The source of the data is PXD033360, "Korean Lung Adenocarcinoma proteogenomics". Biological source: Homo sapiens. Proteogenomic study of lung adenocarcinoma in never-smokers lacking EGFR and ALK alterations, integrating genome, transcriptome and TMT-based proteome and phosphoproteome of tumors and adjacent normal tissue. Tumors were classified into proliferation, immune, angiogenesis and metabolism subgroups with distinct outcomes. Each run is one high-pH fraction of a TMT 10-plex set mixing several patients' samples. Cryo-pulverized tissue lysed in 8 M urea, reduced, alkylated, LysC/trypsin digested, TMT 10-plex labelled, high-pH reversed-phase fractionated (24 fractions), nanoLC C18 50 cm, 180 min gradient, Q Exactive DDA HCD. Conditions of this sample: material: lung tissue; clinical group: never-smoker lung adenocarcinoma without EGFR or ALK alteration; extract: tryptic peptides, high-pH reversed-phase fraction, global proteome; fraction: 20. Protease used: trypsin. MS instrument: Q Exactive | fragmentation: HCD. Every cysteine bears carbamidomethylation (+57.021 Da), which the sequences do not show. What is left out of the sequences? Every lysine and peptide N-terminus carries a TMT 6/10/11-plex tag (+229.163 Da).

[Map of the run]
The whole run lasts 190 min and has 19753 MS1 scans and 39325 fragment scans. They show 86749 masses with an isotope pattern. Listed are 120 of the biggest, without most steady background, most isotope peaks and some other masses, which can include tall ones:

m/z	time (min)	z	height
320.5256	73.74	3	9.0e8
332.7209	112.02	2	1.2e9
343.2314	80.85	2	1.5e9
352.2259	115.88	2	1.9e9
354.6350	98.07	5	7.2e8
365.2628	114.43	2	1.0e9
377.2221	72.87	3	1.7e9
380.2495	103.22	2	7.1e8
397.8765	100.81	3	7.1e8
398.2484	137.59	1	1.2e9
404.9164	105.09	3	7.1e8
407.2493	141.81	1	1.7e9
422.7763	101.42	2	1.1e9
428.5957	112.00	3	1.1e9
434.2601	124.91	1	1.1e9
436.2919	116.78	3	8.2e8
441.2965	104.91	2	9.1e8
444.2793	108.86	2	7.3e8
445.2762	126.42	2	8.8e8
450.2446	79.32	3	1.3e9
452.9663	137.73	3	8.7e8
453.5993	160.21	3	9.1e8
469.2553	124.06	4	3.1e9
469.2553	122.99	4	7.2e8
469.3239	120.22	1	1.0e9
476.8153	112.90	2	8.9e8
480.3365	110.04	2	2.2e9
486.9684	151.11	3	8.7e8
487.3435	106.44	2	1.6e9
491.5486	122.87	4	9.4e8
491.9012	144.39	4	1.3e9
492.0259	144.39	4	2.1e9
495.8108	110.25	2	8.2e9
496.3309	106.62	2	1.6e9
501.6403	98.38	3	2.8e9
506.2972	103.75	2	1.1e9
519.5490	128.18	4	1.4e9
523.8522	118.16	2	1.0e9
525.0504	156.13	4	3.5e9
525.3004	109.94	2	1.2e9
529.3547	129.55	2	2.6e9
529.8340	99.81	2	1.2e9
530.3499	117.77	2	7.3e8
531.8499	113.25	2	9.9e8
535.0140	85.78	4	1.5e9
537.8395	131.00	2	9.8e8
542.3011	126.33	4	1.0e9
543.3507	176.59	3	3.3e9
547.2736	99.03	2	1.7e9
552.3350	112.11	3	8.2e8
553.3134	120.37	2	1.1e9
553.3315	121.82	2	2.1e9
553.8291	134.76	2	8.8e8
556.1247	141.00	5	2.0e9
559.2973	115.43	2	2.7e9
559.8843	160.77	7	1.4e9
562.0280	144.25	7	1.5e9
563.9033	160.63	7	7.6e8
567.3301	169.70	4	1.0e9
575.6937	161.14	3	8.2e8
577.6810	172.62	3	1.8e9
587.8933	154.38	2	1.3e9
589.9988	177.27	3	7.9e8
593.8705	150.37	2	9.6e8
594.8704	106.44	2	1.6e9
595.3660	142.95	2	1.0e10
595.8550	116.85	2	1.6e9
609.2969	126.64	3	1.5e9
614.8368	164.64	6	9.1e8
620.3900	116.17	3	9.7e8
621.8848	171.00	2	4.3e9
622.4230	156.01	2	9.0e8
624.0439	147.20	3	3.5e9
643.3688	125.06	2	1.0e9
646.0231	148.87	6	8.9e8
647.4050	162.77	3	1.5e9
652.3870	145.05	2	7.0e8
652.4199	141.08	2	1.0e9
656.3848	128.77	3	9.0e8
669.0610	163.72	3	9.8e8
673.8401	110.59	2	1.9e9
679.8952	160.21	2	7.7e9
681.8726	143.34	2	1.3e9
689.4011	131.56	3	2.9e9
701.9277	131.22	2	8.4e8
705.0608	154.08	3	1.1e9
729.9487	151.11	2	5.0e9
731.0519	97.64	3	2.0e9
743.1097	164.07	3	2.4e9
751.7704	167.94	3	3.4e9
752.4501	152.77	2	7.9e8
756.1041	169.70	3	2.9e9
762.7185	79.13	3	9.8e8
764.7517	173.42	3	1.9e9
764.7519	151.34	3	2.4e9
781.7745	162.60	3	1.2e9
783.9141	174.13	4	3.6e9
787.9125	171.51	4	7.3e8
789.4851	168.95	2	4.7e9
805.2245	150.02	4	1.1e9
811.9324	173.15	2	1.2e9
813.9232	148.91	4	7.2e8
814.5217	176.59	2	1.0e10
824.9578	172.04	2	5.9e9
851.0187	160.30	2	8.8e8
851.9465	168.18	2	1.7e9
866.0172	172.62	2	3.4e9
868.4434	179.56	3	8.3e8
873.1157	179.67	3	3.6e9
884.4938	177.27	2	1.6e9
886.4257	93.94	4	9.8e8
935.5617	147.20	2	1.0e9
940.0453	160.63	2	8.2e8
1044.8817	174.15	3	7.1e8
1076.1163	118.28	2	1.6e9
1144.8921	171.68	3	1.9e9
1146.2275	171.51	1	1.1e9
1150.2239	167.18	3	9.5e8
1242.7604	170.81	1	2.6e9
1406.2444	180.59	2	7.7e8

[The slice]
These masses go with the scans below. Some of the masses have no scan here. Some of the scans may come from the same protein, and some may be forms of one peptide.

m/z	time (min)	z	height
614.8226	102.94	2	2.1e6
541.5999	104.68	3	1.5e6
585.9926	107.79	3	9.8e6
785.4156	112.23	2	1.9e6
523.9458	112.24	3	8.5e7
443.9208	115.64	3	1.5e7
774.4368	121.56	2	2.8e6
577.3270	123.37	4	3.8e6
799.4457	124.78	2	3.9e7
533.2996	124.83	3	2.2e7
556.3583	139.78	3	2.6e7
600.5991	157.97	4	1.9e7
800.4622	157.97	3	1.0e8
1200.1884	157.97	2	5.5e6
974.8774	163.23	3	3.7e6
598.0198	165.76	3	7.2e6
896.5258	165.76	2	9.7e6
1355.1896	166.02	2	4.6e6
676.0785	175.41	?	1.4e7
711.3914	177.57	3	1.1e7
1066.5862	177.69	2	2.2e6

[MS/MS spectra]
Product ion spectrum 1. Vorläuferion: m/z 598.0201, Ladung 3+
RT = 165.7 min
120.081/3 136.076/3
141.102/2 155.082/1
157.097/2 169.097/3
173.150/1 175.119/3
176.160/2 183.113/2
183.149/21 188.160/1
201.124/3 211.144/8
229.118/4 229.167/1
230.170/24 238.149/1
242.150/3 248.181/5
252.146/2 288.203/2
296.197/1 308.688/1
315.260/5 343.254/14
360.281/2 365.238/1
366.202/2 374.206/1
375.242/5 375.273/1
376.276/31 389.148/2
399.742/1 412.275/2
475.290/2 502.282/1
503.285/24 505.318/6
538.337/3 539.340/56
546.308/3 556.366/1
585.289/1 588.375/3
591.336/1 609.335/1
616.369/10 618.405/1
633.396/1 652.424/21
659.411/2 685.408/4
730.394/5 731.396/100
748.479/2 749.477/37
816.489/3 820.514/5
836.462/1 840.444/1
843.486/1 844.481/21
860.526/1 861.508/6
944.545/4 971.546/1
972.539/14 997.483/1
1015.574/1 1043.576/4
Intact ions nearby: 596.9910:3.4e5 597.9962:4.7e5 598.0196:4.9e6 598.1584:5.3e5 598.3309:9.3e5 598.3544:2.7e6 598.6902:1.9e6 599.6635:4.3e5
ID: ICLDLQAPLYK
Estimated confidence: confident
Fragment ions:
| m/z | ion |
|---|---|
| 731.396 | b4 |
| 539.340 | y2 |
| 749.477 | y4 |
| 376.276 | y1 |
| 503.285 | b2 |
| 230.170 | tag ion |
| 652.424 | y3 |
| 183.149 | int(PL-CO) |
| 844.481 | b5 |
| 972.539 | b6 |
| 343.254 | b1 |
| 616.369 | b3 |
| 211.144 | int(PL) |
| 315.260 | a1 |
| 375.242 | y4^2+ |
| 820.514 | y5 |
| 1043.576 | b7 |
| 229.118 | int(LD) |
| 944.545 | a6 |
| 242.150 | int(LQ) |
| 588.375 | a3 |
| 169.097 | int(AP) |
| 816.489 | a5 |
| 201.124 | int(LD-CO) |
| 136.076 | imm(Y) |
| 475.290 | a2 |
| 389.148 | int(CLD) |
| 141.102 | int(AP-CO) |
| 374.206 | int(PLY) |

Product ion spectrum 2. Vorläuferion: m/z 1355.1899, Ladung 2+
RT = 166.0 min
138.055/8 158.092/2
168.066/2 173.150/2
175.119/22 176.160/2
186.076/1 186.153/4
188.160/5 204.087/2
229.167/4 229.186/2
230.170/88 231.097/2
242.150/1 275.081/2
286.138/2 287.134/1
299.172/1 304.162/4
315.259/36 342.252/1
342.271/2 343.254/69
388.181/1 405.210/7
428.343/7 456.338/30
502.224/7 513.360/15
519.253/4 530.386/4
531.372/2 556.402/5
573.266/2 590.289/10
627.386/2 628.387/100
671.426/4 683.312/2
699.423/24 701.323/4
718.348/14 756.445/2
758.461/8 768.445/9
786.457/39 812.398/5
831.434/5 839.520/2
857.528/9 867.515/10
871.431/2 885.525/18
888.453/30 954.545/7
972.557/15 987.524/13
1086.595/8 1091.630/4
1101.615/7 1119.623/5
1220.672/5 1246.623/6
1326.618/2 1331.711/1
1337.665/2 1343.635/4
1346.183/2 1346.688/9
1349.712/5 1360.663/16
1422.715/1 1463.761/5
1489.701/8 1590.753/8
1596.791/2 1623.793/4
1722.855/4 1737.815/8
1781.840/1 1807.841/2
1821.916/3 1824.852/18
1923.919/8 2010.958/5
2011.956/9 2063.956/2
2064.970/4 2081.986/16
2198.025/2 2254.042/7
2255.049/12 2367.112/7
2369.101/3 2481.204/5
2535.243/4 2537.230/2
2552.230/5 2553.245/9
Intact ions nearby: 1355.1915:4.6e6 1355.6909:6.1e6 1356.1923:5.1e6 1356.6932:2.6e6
ID: LLGDASVSFTENCVVGIQANTER
Estimated confidence: confident
Fragment ions:
| m/z | ion |
|---|---|
| 628.387 | b4 |
| 230.170 | tag ion |
| 343.254 | b1 |
| 786.457 | b6 |
| 315.259 | a1 |
| 456.338 | b2 |
| 888.453 | y8 |
| 699.423 | b5 |
| 175.119 | y1 |
| 1824.852 | y16 |
| 885.525 | b7 |
| 1360.663 | y12 |
| 2081.986 | y19 |
| 972.557 | b8 |
| 513.360 | b3 |
| 718.348 | y6 |
| 987.524 | y9 |
| 2255.049 | y21 isotope |
| 867.515 | b7-H2O |
| 590.289 | y5 |
| 768.445 | b6-H2O |
| 857.528 | a7 |
| 2011.956 | y18 isotope |
| 1737.815 | y15 |
| 1590.753 | y14 |
| 1923.919 | y17 |
| 758.461 | a6 |
| 1489.701 | y13 |
| 1086.595 | y10 |
| 2254.042 | y21 |
| 502.224 | y4-NH3 |
| 428.343 | a2 |
| 1101.615 | b9-H2O |
| 405.210 | y3 |
| 2367.112 | y22 |
| 954.545 | b8-H2O |
| 1246.623 | y11 |
| 1463.761 | b12 |
| 2010.958 | y18 |
| 1119.623 | b9 |
| 1349.712 | b11 |
| 831.434 | y7 |
| 1220.672 | b10 |
| 1623.793 | b13 |
| 1722.855 | b14 |
| 519.253 | y4 |
| 1091.630 | a9 |
| 1343.635 | y12-NH3 |
| 2535.243 | b22 |
| 304.162 | y2 |
| 701.323 | y6-NH3 |
| 671.426 | a5 |
| 2064.970 | y19-NH3 |
| 1821.916 | b15 |
| 158.092 | y1-NH3 |
| 1346.183 | prec-H2O^2+ |
| 871.431 | y8-NH3 |
| 231.097 | int(TE) |
| 1807.841 | y16-NH3 |
| 275.081 | int(NC) |
| 286.138 | int(LGD) |
| 573.266 | y5-NH3 |
| 1331.711 | b11-H2O |
| 299.172 | int(GIQ) |
| 388.181 | y3-NH3 |
| 242.150 | int(IQ) |
| 287.134 | y2-NH3 |

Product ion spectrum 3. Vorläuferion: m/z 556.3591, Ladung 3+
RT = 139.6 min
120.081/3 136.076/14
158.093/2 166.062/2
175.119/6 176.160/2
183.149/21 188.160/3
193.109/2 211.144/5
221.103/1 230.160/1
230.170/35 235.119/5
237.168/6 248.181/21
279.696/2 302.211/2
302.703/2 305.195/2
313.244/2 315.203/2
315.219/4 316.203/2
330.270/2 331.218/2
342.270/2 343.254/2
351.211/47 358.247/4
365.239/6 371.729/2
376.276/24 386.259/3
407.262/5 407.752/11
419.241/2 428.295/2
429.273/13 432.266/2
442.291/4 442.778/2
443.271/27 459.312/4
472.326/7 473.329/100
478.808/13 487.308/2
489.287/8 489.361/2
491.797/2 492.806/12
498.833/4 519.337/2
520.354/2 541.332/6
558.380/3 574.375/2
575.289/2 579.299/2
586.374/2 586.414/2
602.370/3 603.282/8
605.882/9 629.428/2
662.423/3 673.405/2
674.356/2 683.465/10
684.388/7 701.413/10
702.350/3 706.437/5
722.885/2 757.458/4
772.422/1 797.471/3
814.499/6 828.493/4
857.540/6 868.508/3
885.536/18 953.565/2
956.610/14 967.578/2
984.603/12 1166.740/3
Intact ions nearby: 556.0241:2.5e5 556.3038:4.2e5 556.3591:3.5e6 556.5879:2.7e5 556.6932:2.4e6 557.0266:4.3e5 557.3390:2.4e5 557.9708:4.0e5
ID: LRSDIAVPIPK
Estimated confidence: confident
Fragment ions:
| m/z | ion |
|---|---|
| 473.329 | y2 |
| 351.211 | b4^2+ |
| 230.170 | tag ion |
| 443.271 | b6^2+ |
| 376.276 | y1 |
| 183.149 | int(PI-CO) |
| 885.536 | b6 |
| 956.610 | a7 |
| 492.806 | b7^2+ |
| 984.603 | b7 |
| 407.752 | b5^2+ |
| 683.465 | y4 |
| 701.413 | b4 |
| 684.388 | b4-NH3 |
| 857.540 | a6 |
| 541.332 | b8^2+ |
| 237.168 | y2^2+ |
| 814.499 | b5 |
| 211.144 | int(PI) |
| 868.508 | b6-NH3 |
| 797.471 | b5-NH3 |
| 586.414 | y3 |
| 343.254 | b1 |
| 967.578 | b7-NH3 |
Likely co-fragmented peptide: DEEVHAGLGELLR/3 at m/z 556.30, with y1 175.119, b3 603.282, b4 702.350, y7 757.458, y8 828.493

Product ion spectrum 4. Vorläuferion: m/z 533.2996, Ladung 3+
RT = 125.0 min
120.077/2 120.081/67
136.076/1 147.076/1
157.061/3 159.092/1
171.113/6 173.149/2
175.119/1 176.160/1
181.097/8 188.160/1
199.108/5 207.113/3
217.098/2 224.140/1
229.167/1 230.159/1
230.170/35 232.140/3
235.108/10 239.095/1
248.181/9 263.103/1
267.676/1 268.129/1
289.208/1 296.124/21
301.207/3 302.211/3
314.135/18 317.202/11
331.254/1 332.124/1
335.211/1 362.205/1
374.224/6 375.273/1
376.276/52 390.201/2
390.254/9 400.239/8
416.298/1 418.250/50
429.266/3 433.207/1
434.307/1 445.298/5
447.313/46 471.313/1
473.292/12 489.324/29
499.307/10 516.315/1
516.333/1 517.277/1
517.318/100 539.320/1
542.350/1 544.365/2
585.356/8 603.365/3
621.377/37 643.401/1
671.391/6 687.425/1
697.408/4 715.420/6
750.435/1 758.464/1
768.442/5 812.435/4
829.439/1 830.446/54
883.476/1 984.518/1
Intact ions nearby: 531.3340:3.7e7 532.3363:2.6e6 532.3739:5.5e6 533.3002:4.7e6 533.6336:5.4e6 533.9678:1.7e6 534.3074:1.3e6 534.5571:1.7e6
ID: STVPTDFSSAK
Estimated confidence: confident
Fragment ions:
| m/z | ion |
|---|---|
| 517.318 | b3 |
| 120.081 | imm(F) |
| 830.446 | b6 |
| 376.276 | y1 |
| 418.250 | b2 |
| 447.313 | y2 |
| 621.377 | y4 |
| 230.170 | tag ion |
| 489.324 | a3 |
| 296.124 | int(PTD-H2O) |
| 314.135 | int(PTD) |
| 317.202 | b1 |
| 235.108 | int(FS) |
| 499.307 | b3-H2O |
| 390.254 | a2 |
| 400.239 | b2-H2O |
| 181.097 | int(PT-H2O) |
| 715.420 | b5 |
| 171.113 | int(PT-CO) |
| 768.442 | y5 |
| 199.108 | int(PT) |
| 697.408 | b5-H2O |
| 812.435 | b6-H2O |
| 603.365 | y4-H2O |
| 207.113 | int(FS-CO) |
| 217.098 | int(FS-H2O) |
| 289.208 | a1 |
| 883.476 | y6 |
| 263.103 | int(DF) |
| 267.676 | y3^2+ |
| 984.518 | y7 |
| 750.435 | y5-H2O |
| 516.333 | y3-H2O |
| 687.425 | a5 |

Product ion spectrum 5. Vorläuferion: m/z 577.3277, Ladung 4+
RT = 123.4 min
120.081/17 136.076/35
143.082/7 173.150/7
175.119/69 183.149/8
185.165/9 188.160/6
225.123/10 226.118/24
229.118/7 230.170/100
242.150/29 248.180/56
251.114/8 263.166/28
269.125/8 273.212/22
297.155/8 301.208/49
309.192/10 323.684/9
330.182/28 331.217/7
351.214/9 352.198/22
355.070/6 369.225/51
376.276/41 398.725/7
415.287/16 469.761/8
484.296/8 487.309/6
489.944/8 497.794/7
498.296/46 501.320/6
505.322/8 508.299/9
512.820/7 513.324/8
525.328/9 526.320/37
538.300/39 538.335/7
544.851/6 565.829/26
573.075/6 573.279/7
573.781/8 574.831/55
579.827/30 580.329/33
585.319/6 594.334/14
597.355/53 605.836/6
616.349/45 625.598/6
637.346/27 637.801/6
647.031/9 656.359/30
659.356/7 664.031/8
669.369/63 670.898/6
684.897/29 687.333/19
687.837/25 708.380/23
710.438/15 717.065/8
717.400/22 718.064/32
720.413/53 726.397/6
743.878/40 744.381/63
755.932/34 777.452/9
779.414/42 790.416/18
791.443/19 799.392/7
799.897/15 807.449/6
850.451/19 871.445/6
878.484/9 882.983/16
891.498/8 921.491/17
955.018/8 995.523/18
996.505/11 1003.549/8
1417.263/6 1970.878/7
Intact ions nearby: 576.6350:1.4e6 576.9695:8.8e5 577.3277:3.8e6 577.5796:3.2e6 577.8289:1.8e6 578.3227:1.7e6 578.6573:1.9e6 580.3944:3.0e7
ID: APQALERYPLAAAAERPPR
Estimated confidence: confident
Fragment ions:
| m/z | ion |
|---|---|
| 230.170 | tag ion |
| 175.119 | y1 |
| 669.369 | y18^3+ |
| 574.831 | y11^2+ |
| 597.355 | b4 |
| 720.413 | b11^2+ |
| 369.225 | y3 |
| 301.208 | b1 |
| 498.296 | b7^2+ |
| 779.414 | y7-NH3 |
| 526.320 | b3 |
| 136.076 | imm(Y) |
| 755.932 | b12^2+ |
| 580.329 | b4-NH3 |
| 579.827 | b8^2+ |
| 656.359 | y12^2+ |
| 684.897 | b10^2+ |
| 263.166 | y4^2+ |
| 637.346 | y5-NH3 |
| 565.829 | y11-H2O^2+ |
| 226.118 | int(PQ) |
| 708.380 | y6-NH3 |
| 352.198 | y3-NH3 |
| 273.212 | a1 |
| 850.451 | y8-NH3 |
| 791.443 | b13^2+ |
| 790.416 | y14-NH3^2+ |
| 921.491 | y9-NH3 |
| 882.983 | b15-NH3^2+ |
| 710.438 | b5 |
| 594.334 | y16^3+ |
| 525.328 | y4 |
| 351.214 | y3-H2O |
| 469.761 | y9^2+ |
| 1003.549 | y18^2+ |
| 891.498 | b15^2+ |
| 489.944 | y13^3+ |
| 955.018 | y17^2+ |
| 297.155 | int(PQA) |
| 143.082 | int(AA) |
| 398.725 | y7^2+ |
| 573.075 | prec-NH3^4+ |

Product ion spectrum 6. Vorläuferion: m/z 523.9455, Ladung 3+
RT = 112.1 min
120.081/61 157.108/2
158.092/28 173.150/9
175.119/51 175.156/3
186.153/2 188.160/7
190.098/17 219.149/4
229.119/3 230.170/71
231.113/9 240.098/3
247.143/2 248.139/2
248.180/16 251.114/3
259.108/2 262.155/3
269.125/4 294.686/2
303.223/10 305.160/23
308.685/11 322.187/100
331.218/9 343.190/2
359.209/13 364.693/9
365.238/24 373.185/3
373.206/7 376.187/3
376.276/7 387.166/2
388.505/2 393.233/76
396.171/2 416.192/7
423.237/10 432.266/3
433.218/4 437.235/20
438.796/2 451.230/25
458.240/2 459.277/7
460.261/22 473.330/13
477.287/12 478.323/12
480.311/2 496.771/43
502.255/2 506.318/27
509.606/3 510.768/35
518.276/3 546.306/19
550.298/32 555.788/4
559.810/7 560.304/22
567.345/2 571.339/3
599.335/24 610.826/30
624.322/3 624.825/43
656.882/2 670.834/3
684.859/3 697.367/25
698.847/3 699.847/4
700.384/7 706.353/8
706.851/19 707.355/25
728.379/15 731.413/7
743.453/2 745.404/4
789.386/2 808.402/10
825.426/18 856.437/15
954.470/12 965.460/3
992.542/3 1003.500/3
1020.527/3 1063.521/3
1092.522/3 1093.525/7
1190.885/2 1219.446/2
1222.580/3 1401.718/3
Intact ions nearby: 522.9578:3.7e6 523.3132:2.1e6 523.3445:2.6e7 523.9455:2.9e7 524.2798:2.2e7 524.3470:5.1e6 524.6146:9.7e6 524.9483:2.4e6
ID: TEREQFVEFR
Estimated confidence: confident
Fragment ions:
| m/z | ion |
|---|---|
| 322.187 | y2 |
| 230.170 | tag ion |
| 120.081 | imm(F) |
| 175.119 | y1 |
| 624.825 | b8^2+ |
| 510.768 | b6^2+ |
| 550.298 | y4 |
| 158.092 | y1-NH3 |
| 451.230 | y3 |
| 697.367 | y5 |
| 599.335 | b3-NH3 |
| 305.160 | y2-NH3 |
| 560.304 | b7^2+ |
| 460.261 | b2 |
| 437.235 | b5^2+ |
| 825.426 | y6 |
| 856.437 | b5-NH3 |
| 728.379 | b4-NH3 |
| 954.470 | y7 |
| 308.685 | b3^2+ |
| 808.402 | y6-NH3 |
| 303.223 | a1 |
| 331.218 | b1 |
| 364.693 | b4-NH3^2+ |
| 373.206 | b4^2+ |
| 745.404 | b4 |
| 219.149 | int(FV-CO) |
| 555.788 | y8^2+ |
| 433.218 | y3-H2O |
| 1003.500 | b6-NH3 |
| 229.119 | int(VE) |
| 432.266 | a2 |
| 992.542 | a6 |
| 1020.527 | b6 |
| 1222.580 | y9-NH3 |
| 376.187 | int(FVE) |
| 502.255 | b6-NH3^2+ |
| 157.108 | y1-H2O |
| 247.143 | int(FV) |

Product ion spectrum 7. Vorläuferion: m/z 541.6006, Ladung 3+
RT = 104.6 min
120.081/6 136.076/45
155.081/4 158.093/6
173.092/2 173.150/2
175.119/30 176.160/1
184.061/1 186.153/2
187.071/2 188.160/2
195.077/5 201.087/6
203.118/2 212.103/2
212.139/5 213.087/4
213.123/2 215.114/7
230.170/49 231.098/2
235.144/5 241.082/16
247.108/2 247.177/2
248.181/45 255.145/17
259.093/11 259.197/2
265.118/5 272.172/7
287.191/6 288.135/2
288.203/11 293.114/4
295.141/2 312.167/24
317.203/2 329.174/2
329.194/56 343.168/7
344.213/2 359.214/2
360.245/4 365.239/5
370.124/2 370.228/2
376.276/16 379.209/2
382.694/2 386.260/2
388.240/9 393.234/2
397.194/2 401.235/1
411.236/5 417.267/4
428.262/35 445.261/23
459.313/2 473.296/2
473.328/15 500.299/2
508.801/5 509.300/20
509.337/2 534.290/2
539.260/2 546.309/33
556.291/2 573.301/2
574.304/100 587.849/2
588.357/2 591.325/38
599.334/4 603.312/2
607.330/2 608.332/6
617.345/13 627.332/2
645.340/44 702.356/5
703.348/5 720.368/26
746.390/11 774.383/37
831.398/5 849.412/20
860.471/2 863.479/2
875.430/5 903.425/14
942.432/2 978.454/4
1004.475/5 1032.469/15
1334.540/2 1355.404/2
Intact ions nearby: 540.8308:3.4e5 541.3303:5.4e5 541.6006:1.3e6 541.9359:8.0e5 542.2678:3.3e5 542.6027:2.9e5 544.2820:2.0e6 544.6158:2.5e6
ID: GTGEAEEEYVGPR
Estimated confidence: confident
Fragment ions:
| m/z | ion |
|---|---|
| 574.304 | b4 |
| 329.194 | y3 |
| 230.170 | tag ion |
| 136.076 | imm(Y) |
| 645.340 | b5 |
| 591.325 | y5 |
| 774.383 | b6 |
| 428.262 | y4 |
| 546.309 | a4 |
| 175.119 | y1 |
| 720.368 | y6 |
| 312.167 | y3-NH3 |
| 445.261 | b3 |
| 849.412 | y7 |
| 255.145 | y2-NH3 |
| 241.082 | int(EE-H2O) |
| 1032.469 | b8 |
| 903.425 | b7 |
| 617.345 | a5 |
| 746.390 | a6 |
| 259.093 | int(EE) |
| 388.240 | b2 |
| 272.172 | y2 |
| 158.093 | y1-NH3 |
| 201.087 | int(EA) |
| 287.191 | b1 |
| 875.430 | a7 |
| 831.398 | y7-H2O |
| 1004.475 | a8 |
| 702.356 | y6-H2O |
| 411.236 | y4-NH3 |
| 703.348 | y6-NH3 |
| 265.118 | int(EY-CO) |
| 155.081 | int(GP) |
| 417.267 | a3 |
| 978.454 | y8 |
| 360.245 | a2 |
| 293.114 | int(EY) |
| 556.291 | b4-H2O |
| 231.098 | int(EE-CO) |
| 173.092 | int(EA-CO) |
| 259.197 | a1 |
| 370.228 | b2-H2O |
| 627.332 | b5-H2O |
| 187.071 | int(GE) |

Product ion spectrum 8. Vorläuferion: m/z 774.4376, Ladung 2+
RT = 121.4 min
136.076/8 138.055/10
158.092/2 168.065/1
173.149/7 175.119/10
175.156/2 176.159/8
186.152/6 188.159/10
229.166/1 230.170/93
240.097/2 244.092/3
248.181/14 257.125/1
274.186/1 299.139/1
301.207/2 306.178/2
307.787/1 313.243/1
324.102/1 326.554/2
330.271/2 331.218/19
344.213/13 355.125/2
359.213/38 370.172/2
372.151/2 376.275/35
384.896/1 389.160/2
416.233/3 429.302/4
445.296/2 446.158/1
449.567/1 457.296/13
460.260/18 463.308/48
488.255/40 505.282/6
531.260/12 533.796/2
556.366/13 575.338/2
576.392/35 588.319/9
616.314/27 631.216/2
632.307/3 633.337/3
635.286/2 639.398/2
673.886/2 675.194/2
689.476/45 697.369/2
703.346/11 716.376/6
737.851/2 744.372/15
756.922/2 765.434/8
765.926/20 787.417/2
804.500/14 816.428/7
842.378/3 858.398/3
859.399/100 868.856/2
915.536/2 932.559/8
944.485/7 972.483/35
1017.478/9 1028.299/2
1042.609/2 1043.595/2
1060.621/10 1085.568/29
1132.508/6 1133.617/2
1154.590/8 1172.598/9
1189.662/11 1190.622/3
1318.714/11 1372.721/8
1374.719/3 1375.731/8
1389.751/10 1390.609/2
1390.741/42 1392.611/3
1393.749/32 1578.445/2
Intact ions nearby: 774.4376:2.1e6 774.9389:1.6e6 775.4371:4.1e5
ID: EEQQDILSK
Estimated confidence: confident
Fragment ions:
| m/z | ion |
|---|---|
| 859.399 | b5 |
| 230.170 | tag ion |
| 463.308 | y2 |
| 689.476 | y4 |
| 488.255 | b2 |
| 359.213 | b1 |
| 972.483 | b6 |
| 376.275 | y1 |
| 576.392 | y3 |
| 1085.568 | b7 |
| 616.314 | b3 |
| 765.926 | prec-NH3^2+ |
| 331.218 | a1 |
| 460.260 | a2 |
| 744.372 | b4 |
| 804.500 | y5 |
| 1189.662 | y8 |
| 1060.621 | y7 |
| 588.319 | a3 |
| 1172.598 | b8 |
| 765.434 | prec-H2O^2+ |
| 932.559 | y6 |
| 1154.590 | b8-H2O |
| 944.485 | a6 |
| 716.376 | a4 |
| 244.092 | int(QD) |
| 842.378 | b5-NH3 |
| 445.296 | y2-H2O |
| 1042.609 | y7-H2O |
| 915.536 | y6-NH3 |
| 1043.595 | y7-NH3 |
| 372.151 | int(QQD) |
| 257.125 | int(QQ) |

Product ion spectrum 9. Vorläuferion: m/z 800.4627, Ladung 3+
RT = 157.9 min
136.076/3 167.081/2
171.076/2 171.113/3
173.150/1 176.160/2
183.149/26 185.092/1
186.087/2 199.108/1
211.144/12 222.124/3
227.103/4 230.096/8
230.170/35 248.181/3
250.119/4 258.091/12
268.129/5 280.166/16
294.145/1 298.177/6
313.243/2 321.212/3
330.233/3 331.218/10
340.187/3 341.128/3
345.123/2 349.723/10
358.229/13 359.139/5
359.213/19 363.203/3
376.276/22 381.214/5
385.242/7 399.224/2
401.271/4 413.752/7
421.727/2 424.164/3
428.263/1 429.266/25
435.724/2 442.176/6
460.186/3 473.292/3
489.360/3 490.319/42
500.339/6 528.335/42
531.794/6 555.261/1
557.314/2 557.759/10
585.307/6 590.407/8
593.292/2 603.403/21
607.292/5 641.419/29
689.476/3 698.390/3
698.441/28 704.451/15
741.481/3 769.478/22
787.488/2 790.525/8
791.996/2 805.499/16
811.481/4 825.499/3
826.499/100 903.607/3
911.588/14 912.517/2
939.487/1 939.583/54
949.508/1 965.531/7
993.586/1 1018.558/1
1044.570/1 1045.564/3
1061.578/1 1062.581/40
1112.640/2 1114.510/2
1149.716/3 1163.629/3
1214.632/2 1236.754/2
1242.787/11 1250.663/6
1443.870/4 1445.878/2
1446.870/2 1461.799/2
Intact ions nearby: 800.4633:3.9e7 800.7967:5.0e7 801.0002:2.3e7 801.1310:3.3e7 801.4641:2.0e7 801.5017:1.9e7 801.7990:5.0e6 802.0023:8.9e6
ID: QAVLGAGLPISTPCTTINK
Estimated confidence: confident
Fragment ions:
| m/z | ion |
|---|---|
| 826.499 | b7 |
| 939.583 | b8 |
| 490.319 | y2 |
| 528.335 | b3 |
| 1062.581 | y7 |
| 230.170 | tag ion |
| 641.419 | b4 |
| 698.441 | b5 |
| 183.149 | int(LP-CO) |
| 429.266 | b2 |
| 769.478 | b6 |
| 376.276 | y1 |
| 603.403 | y3 |
| 280.166 | int(PIS-H2O) |
| 805.499 | y5 |
| 704.451 | y4 |
| 911.588 | a8 |
| 358.229 | b1 |
| 258.091 | int(PC) |
| 211.144 | int(LP) |
| 230.096 | int(PC-CO) |
| 965.531 | y6 |
| 298.177 | int(PIS) |
| 531.794 | y7^2+ |
| 500.339 | a3 |
| 1250.663 | y9 |
| 359.139 | int(TPC) |
| 401.271 | a2 |
| 1149.716 | b10 |
| 341.128 | int(TPC-H2O) |
| 330.233 | a1 |
| 473.292 | y2-NH3 |
| 1163.629 | y8 |
| 741.481 | a6 |
| 1045.564 | y7-NH3 |
| 460.186 | int(TPCT) |
| 171.113 | int(AV) |
| 1236.754 | b11 |
| 787.488 | y5-H2O |
| 399.224 | int(PIST) |
| 186.087 | int(GAG) |
| 1044.570 | y7-H2O |
| 199.108 | int(TP) |
Likely co-fragmented peptide: EPEIITVTLK/2 at m/z 801.00, with y2 489.360, b3 585.307, y3 590.407, y4 689.476, b4 698.390, y5 790.525, b5 811.481, y6 903.607, b8 1112.640, y9 1242.787

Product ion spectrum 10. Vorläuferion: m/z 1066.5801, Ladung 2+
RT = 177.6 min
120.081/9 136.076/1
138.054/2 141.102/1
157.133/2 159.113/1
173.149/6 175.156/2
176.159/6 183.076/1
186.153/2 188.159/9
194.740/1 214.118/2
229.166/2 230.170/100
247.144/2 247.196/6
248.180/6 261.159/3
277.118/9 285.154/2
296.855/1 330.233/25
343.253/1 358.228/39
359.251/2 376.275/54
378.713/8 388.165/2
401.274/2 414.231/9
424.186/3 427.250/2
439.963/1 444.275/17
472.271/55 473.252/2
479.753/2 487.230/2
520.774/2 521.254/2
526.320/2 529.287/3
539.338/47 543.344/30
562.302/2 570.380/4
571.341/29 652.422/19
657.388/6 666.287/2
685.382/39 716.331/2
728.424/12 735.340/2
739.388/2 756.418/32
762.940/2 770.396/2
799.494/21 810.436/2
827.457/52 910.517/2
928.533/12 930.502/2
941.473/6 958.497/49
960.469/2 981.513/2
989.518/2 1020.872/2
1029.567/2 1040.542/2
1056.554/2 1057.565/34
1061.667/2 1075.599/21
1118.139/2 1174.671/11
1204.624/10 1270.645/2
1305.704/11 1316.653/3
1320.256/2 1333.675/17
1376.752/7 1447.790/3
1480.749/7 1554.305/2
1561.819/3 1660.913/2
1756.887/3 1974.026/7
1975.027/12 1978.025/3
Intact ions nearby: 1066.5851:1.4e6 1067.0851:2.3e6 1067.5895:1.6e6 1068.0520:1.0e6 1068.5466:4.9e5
ID: QNVNAAMVFEFLYK
Estimated confidence: confident
Fragment ions:
| m/z | ion |
|---|---|
| 230.170 | tag ion |
| 472.271 | b2 |
| 376.275 | y1 |
| 827.457 | b6 |
| 958.497 | b7 |
| 539.338 | y2 |
| 358.228 | b1 |
| 685.382 | b4 |
| 1057.565 | b8 |
| 756.418 | b5 |
| 543.344 | a3 |
| 571.341 | b3 |
| 330.233 | a1 |
| 799.494 | y4 |
| 1075.599 | y6 |
| 652.422 | y3 |
| 1333.675 | b10 |
| 444.275 | a2 |
| 728.424 | a5 |
| 928.533 | y5 |
| 1174.671 | y7 |
| 1305.704 | y8 |
| 1204.624 | b9 |
| 277.118 | int(FE) |
| 120.081 | imm(F) |
| 1376.752 | y9 |
| 1480.749 | b11 |
| 657.388 | a4 |
| 941.473 | b7-NH3 |
| 1561.819 | y11 |
| 1447.790 | y10 |
| 261.159 | int(FL) |
| 1316.653 | b10-NH3 |
| 1756.887 | b13 |
| 424.186 | int(FEF) |
| 1029.567 | a8 |
| 810.436 | b6-NH3 |
| 247.144 | int(VF) |
| 930.502 | a7 |
| 739.388 | b5-NH3 |
| 910.517 | y5-H2O |
| 388.165 | int(NAAM) |
| 214.118 | int(NV) |
| 1040.542 | b8-NH3 |
| 359.251 | y1-NH3 |
| 285.154 | int(VNA) |
| 136.076 | imm(Y) |

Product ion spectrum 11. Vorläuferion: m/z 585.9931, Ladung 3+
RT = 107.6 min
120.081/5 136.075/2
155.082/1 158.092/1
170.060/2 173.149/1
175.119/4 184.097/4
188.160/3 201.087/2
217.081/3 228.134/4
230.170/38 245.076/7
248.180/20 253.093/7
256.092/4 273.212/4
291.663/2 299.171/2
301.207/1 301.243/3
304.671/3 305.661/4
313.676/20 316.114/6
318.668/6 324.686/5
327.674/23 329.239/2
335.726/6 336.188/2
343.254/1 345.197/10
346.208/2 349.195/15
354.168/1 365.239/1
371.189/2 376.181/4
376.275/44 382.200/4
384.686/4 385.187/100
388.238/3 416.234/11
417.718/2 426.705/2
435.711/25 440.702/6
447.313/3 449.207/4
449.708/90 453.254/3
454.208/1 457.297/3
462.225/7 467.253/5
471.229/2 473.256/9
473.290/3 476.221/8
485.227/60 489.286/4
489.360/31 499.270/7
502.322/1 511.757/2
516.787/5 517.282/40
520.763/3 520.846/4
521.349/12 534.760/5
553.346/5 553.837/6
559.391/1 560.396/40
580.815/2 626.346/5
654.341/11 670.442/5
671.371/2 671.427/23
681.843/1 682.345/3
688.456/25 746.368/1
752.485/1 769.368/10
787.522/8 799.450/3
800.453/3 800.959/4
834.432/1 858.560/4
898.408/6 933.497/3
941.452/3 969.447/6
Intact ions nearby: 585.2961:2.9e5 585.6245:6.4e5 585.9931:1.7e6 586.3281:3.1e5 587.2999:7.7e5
ID: DATHDEAVQALK
Estimated confidence: confident
Fragment ions:
| m/z | ion |
|---|---|
| 385.187 | b5^2+ |
| 449.708 | b6^2+ |
| 485.227 | b7^2+ |
| 376.275 | y1 |
| 517.282 | b3 |
| 560.396 | y3 |
| 230.170 | tag ion |
| 489.360 | y2 |
| 688.456 | y4 |
| 327.674 | b4^2+ |
| 671.427 | y4-NH3 |
| 416.234 | b2 |
| 654.341 | b4 |
| 769.368 | b5 |
| 345.197 | b1 |
| 787.522 | y5 |
| 476.221 | b7-H2O^2+ |
| 499.270 | b3-H2O |
| 245.076 | int(DE) |
| 253.093 | int(HD) |
| 440.702 | b6-H2O^2+ |
| 969.447 | b7 |
| 316.114 | int(DEA) |
| 898.408 | b6 |
| 318.668 | b4-H2O^2+ |
| 670.442 | y4-H2O |
| 534.760 | b8^2+ |
| 626.346 | a4 |
| 489.286 | a3 |
| 858.560 | y6 |
| 376.181 | b5-H2O^2+ |
| 228.134 | int(VQ) |
| 388.238 | a2 |
| 217.081 | int(DE-CO) |
| 941.452 | a7 |
| 299.171 | int(AVQ) |
| 201.087 | int(EA) |
| 681.843 | b11-H2O^2+ |

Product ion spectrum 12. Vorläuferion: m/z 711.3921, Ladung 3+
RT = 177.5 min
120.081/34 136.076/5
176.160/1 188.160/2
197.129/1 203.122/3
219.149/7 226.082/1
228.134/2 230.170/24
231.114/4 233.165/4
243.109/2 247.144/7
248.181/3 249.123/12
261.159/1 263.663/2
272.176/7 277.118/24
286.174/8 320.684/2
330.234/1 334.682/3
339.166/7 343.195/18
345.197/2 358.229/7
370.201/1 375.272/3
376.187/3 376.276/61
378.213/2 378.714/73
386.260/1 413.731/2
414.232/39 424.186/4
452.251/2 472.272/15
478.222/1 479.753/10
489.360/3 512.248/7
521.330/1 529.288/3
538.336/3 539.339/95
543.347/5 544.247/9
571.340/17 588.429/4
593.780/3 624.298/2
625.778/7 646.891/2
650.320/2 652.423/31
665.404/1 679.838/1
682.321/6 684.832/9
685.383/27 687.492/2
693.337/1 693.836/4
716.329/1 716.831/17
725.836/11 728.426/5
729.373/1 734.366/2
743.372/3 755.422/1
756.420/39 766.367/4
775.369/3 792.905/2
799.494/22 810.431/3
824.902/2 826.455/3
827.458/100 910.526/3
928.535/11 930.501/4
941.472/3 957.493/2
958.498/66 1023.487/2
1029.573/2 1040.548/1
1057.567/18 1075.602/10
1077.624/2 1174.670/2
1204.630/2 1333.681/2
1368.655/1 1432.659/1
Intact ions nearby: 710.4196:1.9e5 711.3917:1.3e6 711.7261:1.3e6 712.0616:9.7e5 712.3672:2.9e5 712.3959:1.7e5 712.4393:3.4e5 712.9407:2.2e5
Same neutral mass as scan 10, at another charge and at about the same time. Shared peaks include scan 10's b10, y1, y2, y3, y4, y5, y6 and y7.
ID: QNVNAAMVFEFLYK
Estimated confidence: confident
Fragment ions:
| m/z | ion |
|---|---|
| 827.458 | b6 |
| 539.339 | y2 |
| 958.498 | b7 |
| 376.276 | y1 |
| 756.420 | b5 |
| 120.081 | imm(F) |
| 652.423 | y3 |
| 685.383 | b4 |
| 277.118 | int(FE) |
| 230.170 | tag ion |
| 799.494 | y4 |
| 1057.567 | b8 |
| 571.340 | b3 |
| 472.272 | b2 |
| 249.123 | int(FE-CO) |
| 928.535 | y5 |
| 1075.602 | y6 |
| 219.149 | int(VF-CO) |
| 358.229 | b1 |
| 247.144 | int(VF) |
| 728.426 | a5 |
| 136.076 | imm(Y) |
| 543.347 | a3 |
| 424.186 | int(FEF) |
| 930.501 | a7 |
| 233.165 | int(FL-CO) |
| 231.114 | int(MV) |
| 203.122 | int(MV-CO) |
| 810.431 | b6-NH3 |
| 376.187 | int(VFE) |
| 910.526 | y5-H2O |
| 941.472 | b7-NH3 |
| 1333.681 | b10 |
| 1204.630 | b9 |
| 1174.670 | y7 |
| 1029.573 | a8 |
| 330.234 | a1 |
| 261.159 | int(FL) |
| 1040.548 | b8-NH3 |
| 521.330 | y2-H2O |

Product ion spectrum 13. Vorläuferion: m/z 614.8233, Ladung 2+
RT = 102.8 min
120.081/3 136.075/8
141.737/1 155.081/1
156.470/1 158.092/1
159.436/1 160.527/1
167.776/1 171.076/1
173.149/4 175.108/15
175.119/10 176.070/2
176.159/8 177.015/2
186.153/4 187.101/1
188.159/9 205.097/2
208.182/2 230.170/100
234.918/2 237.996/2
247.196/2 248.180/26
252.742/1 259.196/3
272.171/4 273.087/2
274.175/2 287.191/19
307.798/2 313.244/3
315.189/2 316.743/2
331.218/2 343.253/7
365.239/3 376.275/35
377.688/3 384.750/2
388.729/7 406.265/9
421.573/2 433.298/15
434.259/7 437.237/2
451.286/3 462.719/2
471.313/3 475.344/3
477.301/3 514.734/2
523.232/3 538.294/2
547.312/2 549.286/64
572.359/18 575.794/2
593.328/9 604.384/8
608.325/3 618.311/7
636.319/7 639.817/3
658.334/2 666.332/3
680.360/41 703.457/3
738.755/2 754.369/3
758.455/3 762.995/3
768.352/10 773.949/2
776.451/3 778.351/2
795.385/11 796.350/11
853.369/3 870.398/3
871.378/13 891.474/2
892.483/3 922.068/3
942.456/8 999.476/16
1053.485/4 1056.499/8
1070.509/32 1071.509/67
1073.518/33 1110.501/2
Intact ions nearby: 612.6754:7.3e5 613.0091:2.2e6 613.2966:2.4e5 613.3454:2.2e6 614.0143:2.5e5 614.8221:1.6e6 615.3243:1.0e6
ID: GFDSCGK
Estimated confidence: confident
Fragment ions:
| m/z | ion |
|---|---|
| 230.170 | tag ion |
| 549.286 | b3 |
| 680.360 | y4 |
| 376.275 | y1 |
| 287.191 | b1 |
| 433.298 | y2 |
| 796.350 | b5 |
| 795.385 | y5 |
| 768.352 | a5 |
| 406.265 | a2 |
| 593.328 | y3 |
| 942.456 | y6 |
| 434.259 | b2 |
| 636.319 | b4 |
| 618.311 | b4-H2O |
| 853.369 | b6 |
| 120.081 | imm(F) |
| 259.196 | a1 |
| 608.325 | a4 |

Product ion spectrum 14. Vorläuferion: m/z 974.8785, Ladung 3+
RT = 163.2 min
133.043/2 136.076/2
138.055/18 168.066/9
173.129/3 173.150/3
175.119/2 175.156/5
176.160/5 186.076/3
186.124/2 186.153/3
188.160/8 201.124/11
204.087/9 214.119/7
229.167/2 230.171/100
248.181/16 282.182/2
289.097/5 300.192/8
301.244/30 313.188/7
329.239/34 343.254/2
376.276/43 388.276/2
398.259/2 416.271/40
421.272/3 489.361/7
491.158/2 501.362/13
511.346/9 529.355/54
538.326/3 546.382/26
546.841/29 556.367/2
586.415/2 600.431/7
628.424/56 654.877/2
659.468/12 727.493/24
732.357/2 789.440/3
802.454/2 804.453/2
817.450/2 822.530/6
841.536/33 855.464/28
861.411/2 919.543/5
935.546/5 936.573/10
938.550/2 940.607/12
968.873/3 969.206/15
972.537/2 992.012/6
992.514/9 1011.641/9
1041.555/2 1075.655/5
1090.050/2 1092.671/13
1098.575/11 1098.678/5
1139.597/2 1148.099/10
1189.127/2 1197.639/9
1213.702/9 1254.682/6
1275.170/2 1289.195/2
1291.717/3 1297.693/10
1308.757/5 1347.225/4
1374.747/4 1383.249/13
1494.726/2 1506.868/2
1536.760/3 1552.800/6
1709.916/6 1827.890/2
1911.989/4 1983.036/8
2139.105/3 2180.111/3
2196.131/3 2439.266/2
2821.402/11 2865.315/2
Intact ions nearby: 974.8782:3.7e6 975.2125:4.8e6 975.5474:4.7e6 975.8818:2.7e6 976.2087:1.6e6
ID: VSLVVNVASDCQLTDRNYLGLK
Estimated confidence: confident
Fragment ions:
| m/z | ion |
|---|---|
| 230.171 | tag ion |
| 628.424 | b4 |
| 529.355 | b3 |
| 376.276 | y1 |
| 416.271 | b2 |
| 329.239 | b1 |
| 841.536 | b6 |
| 301.244 | a1 |
| 546.841 | y7^2+ |
| 855.464 | y12^2+ |
| 546.382 | y3 |
| 727.493 | b5 |
| 969.206 | prec-NH3^3+ |
| 501.362 | a3 |
| 1092.671 | y7 |
| 940.607 | b7 |
| 659.468 | y4 |
| 201.124 | int(SL) |
| 1098.575 | y17^2+ |
| 1297.693 | y21^2+ |
| 1148.099 | y18^2+ |
| 936.573 | y6 |
| 992.514 | y15^2+ isotope |
| 511.346 | b3-H2O |
| 1011.641 | b8 |
| 1197.639 | y19^2+ |
| 1213.702 | b10 |
| 1983.036 | y15 |
| 300.192 | int(SLV) |
| 313.188 | int(VVN) |
| 600.431 | a4 |
| 214.119 | int(VN) |
| 489.361 | y2 |
| 822.530 | y5 |
| 992.012 | y15^2+ |
| 1709.916 | y12 |
| 919.543 | y6-NH3 |
| 1098.678 | b9 |
| 1308.757 | y9 |
| 289.097 | int(CQ) |
| 1075.655 | y7-NH3 |
| 1911.989 | y14 |
| 968.873 | prec-H2O^3+ |
| 1291.717 | y9-NH3 |
| 538.326 | y7-NH3^2+ |
| 2196.131 | y17 |
| 173.129 | int(SL-CO) |
| 1041.555 | y16^2+ |
| 282.182 | int(SLV-H2O) |
| 186.124 | int(VN-CO) |
| 1139.597 | y18-NH3^2+ |
| 136.076 | imm(Y) |
| 1189.127 | b19^2+ |
| 491.158 | int(SDCQ) |
| 398.259 | b2-H2O |
| 654.877 | y9^2+ |
| 388.276 | a2 |
| 1090.050 | y17-NH3^2+ |
| 133.043 | imm(C(cam)) |

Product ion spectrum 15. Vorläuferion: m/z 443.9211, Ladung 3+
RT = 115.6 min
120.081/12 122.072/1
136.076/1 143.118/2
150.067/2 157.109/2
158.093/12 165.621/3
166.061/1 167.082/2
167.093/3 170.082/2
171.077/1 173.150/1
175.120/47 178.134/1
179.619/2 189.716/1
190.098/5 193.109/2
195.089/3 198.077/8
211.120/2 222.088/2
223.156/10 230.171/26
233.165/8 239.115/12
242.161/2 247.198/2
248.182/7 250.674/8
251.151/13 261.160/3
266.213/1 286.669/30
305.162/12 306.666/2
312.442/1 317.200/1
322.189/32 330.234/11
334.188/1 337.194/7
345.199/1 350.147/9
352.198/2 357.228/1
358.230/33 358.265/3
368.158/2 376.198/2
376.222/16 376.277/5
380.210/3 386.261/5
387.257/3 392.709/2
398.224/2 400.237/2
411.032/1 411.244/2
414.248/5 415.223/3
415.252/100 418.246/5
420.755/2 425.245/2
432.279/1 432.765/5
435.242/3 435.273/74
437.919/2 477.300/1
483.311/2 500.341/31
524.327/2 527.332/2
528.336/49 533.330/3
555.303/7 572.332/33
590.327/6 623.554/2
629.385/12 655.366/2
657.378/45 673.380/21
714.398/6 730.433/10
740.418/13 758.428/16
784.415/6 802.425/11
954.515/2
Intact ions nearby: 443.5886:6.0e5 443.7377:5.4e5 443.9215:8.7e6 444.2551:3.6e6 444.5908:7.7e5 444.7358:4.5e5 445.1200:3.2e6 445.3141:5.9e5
ID: QGIETHLFR
Estimated confidence: confident
Fragment ions:
| m/z | ion |
|---|---|
| 415.252 | b2 |
| 435.273 | y3 |
| 528.336 | b3 |
| 175.120 | y1 |
| 657.378 | b4 |
| 358.230 | b1 |
| 572.332 | y4 |
| 322.189 | y2 |
| 500.341 | a3 |
| 286.669 | y4^2+ |
| 230.171 | tag ion |
| 673.380 | y5 |
| 758.428 | b5 |
| 251.151 | int(HL) |
| 740.418 | b5-H2O |
| 239.115 | int(TH) |
| 120.081 | imm(F) |
| 305.162 | y2-NH3 |
| 629.385 | a4 |
| 158.093 | y1-NH3 |
| 330.234 | a1 |
| 802.425 | y6 |
| 223.156 | int(HL-CO) |
| 730.433 | a5 |
| 350.147 | int(ETH-H2O) |
| 233.165 | int(LF-CO) |
| 555.303 | y4-NH3 |
| 337.194 | y5^2+ |
| 784.415 | y6-H2O |
| 418.246 | y3-NH3 |
| 387.257 | a2 |
| 261.160 | int(LF) |
| 398.224 | b2-NH3 |
| 352.198 | int(THL) |
| 437.919 | prec-H2O^3+ |
| 368.158 | int(ETH) |
| 211.120 | int(TH-CO) |
| 954.515 | y8-H2O |
| 655.366 | y5-H2O |
| 157.109 | y1-H2O |
| 392.709 | y6-H2O^2+ |
| 334.188 | int(THL-H2O) |

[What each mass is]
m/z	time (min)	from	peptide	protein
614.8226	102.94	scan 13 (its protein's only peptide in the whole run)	GFDSCGK	HABP2 (rests on one peptide)
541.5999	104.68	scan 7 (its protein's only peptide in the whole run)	GTGEAEEEYVGPR	BYSL (rests on one peptide)
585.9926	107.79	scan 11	DATHDEAVQALK	SNTB1
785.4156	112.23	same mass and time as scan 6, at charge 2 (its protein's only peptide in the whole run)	TEREQFVEFR	CALU (rests on one peptide)
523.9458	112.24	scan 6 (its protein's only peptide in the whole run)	TEREQFVEFR	CALU (rests on one peptide)
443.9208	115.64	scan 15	QGIETHLFR	SNTB1
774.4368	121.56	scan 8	EEQQDILSK	GAK
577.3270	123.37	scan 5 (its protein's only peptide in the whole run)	APQALERYPLAAAAERPPR	IRF2BP2 (rests on one peptide)
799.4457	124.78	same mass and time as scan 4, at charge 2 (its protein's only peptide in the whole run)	STVPTDFSSAK	CD47 (rests on one peptide)
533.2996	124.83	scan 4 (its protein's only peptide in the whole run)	STVPTDFSSAK	CD47 (rests on one peptide)
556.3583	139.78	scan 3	LRSDIAVPIPK	CRYZ
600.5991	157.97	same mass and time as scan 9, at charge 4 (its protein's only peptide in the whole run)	QAVLGAGLPISTPCTTINK	ACAT1 (rests on one peptide)
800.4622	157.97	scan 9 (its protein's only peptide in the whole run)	QAVLGAGLPISTPCTTINK	ACAT1 (rests on one peptide)
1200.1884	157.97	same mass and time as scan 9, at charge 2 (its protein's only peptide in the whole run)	QAVLGAGLPISTPCTTINK	ACAT1 (rests on one peptide)
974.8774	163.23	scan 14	VSLVVNVASDCQLTDRNYLGLK	GPX8
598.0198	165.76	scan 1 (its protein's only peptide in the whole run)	ICLDLQAPLYK	PF4 (rests on one peptide)
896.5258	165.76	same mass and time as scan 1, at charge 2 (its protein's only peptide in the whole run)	ICLDLQAPLYK	PF4 (rests on one peptide)
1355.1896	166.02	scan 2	LLGDASVSFTENCVVGIQANTER	FH
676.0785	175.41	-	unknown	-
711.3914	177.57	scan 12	QNVNAAMVFEFLYK	AP2M1
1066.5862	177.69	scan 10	QNVNAAMVFEFLYK	AP2M1

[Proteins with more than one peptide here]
- Scans 11 and 15: 2 peptides of Beta-1-syntrophin (SNTB1, Q13884). These scans cover residues 170-181 and 406-414 of its 538 residues.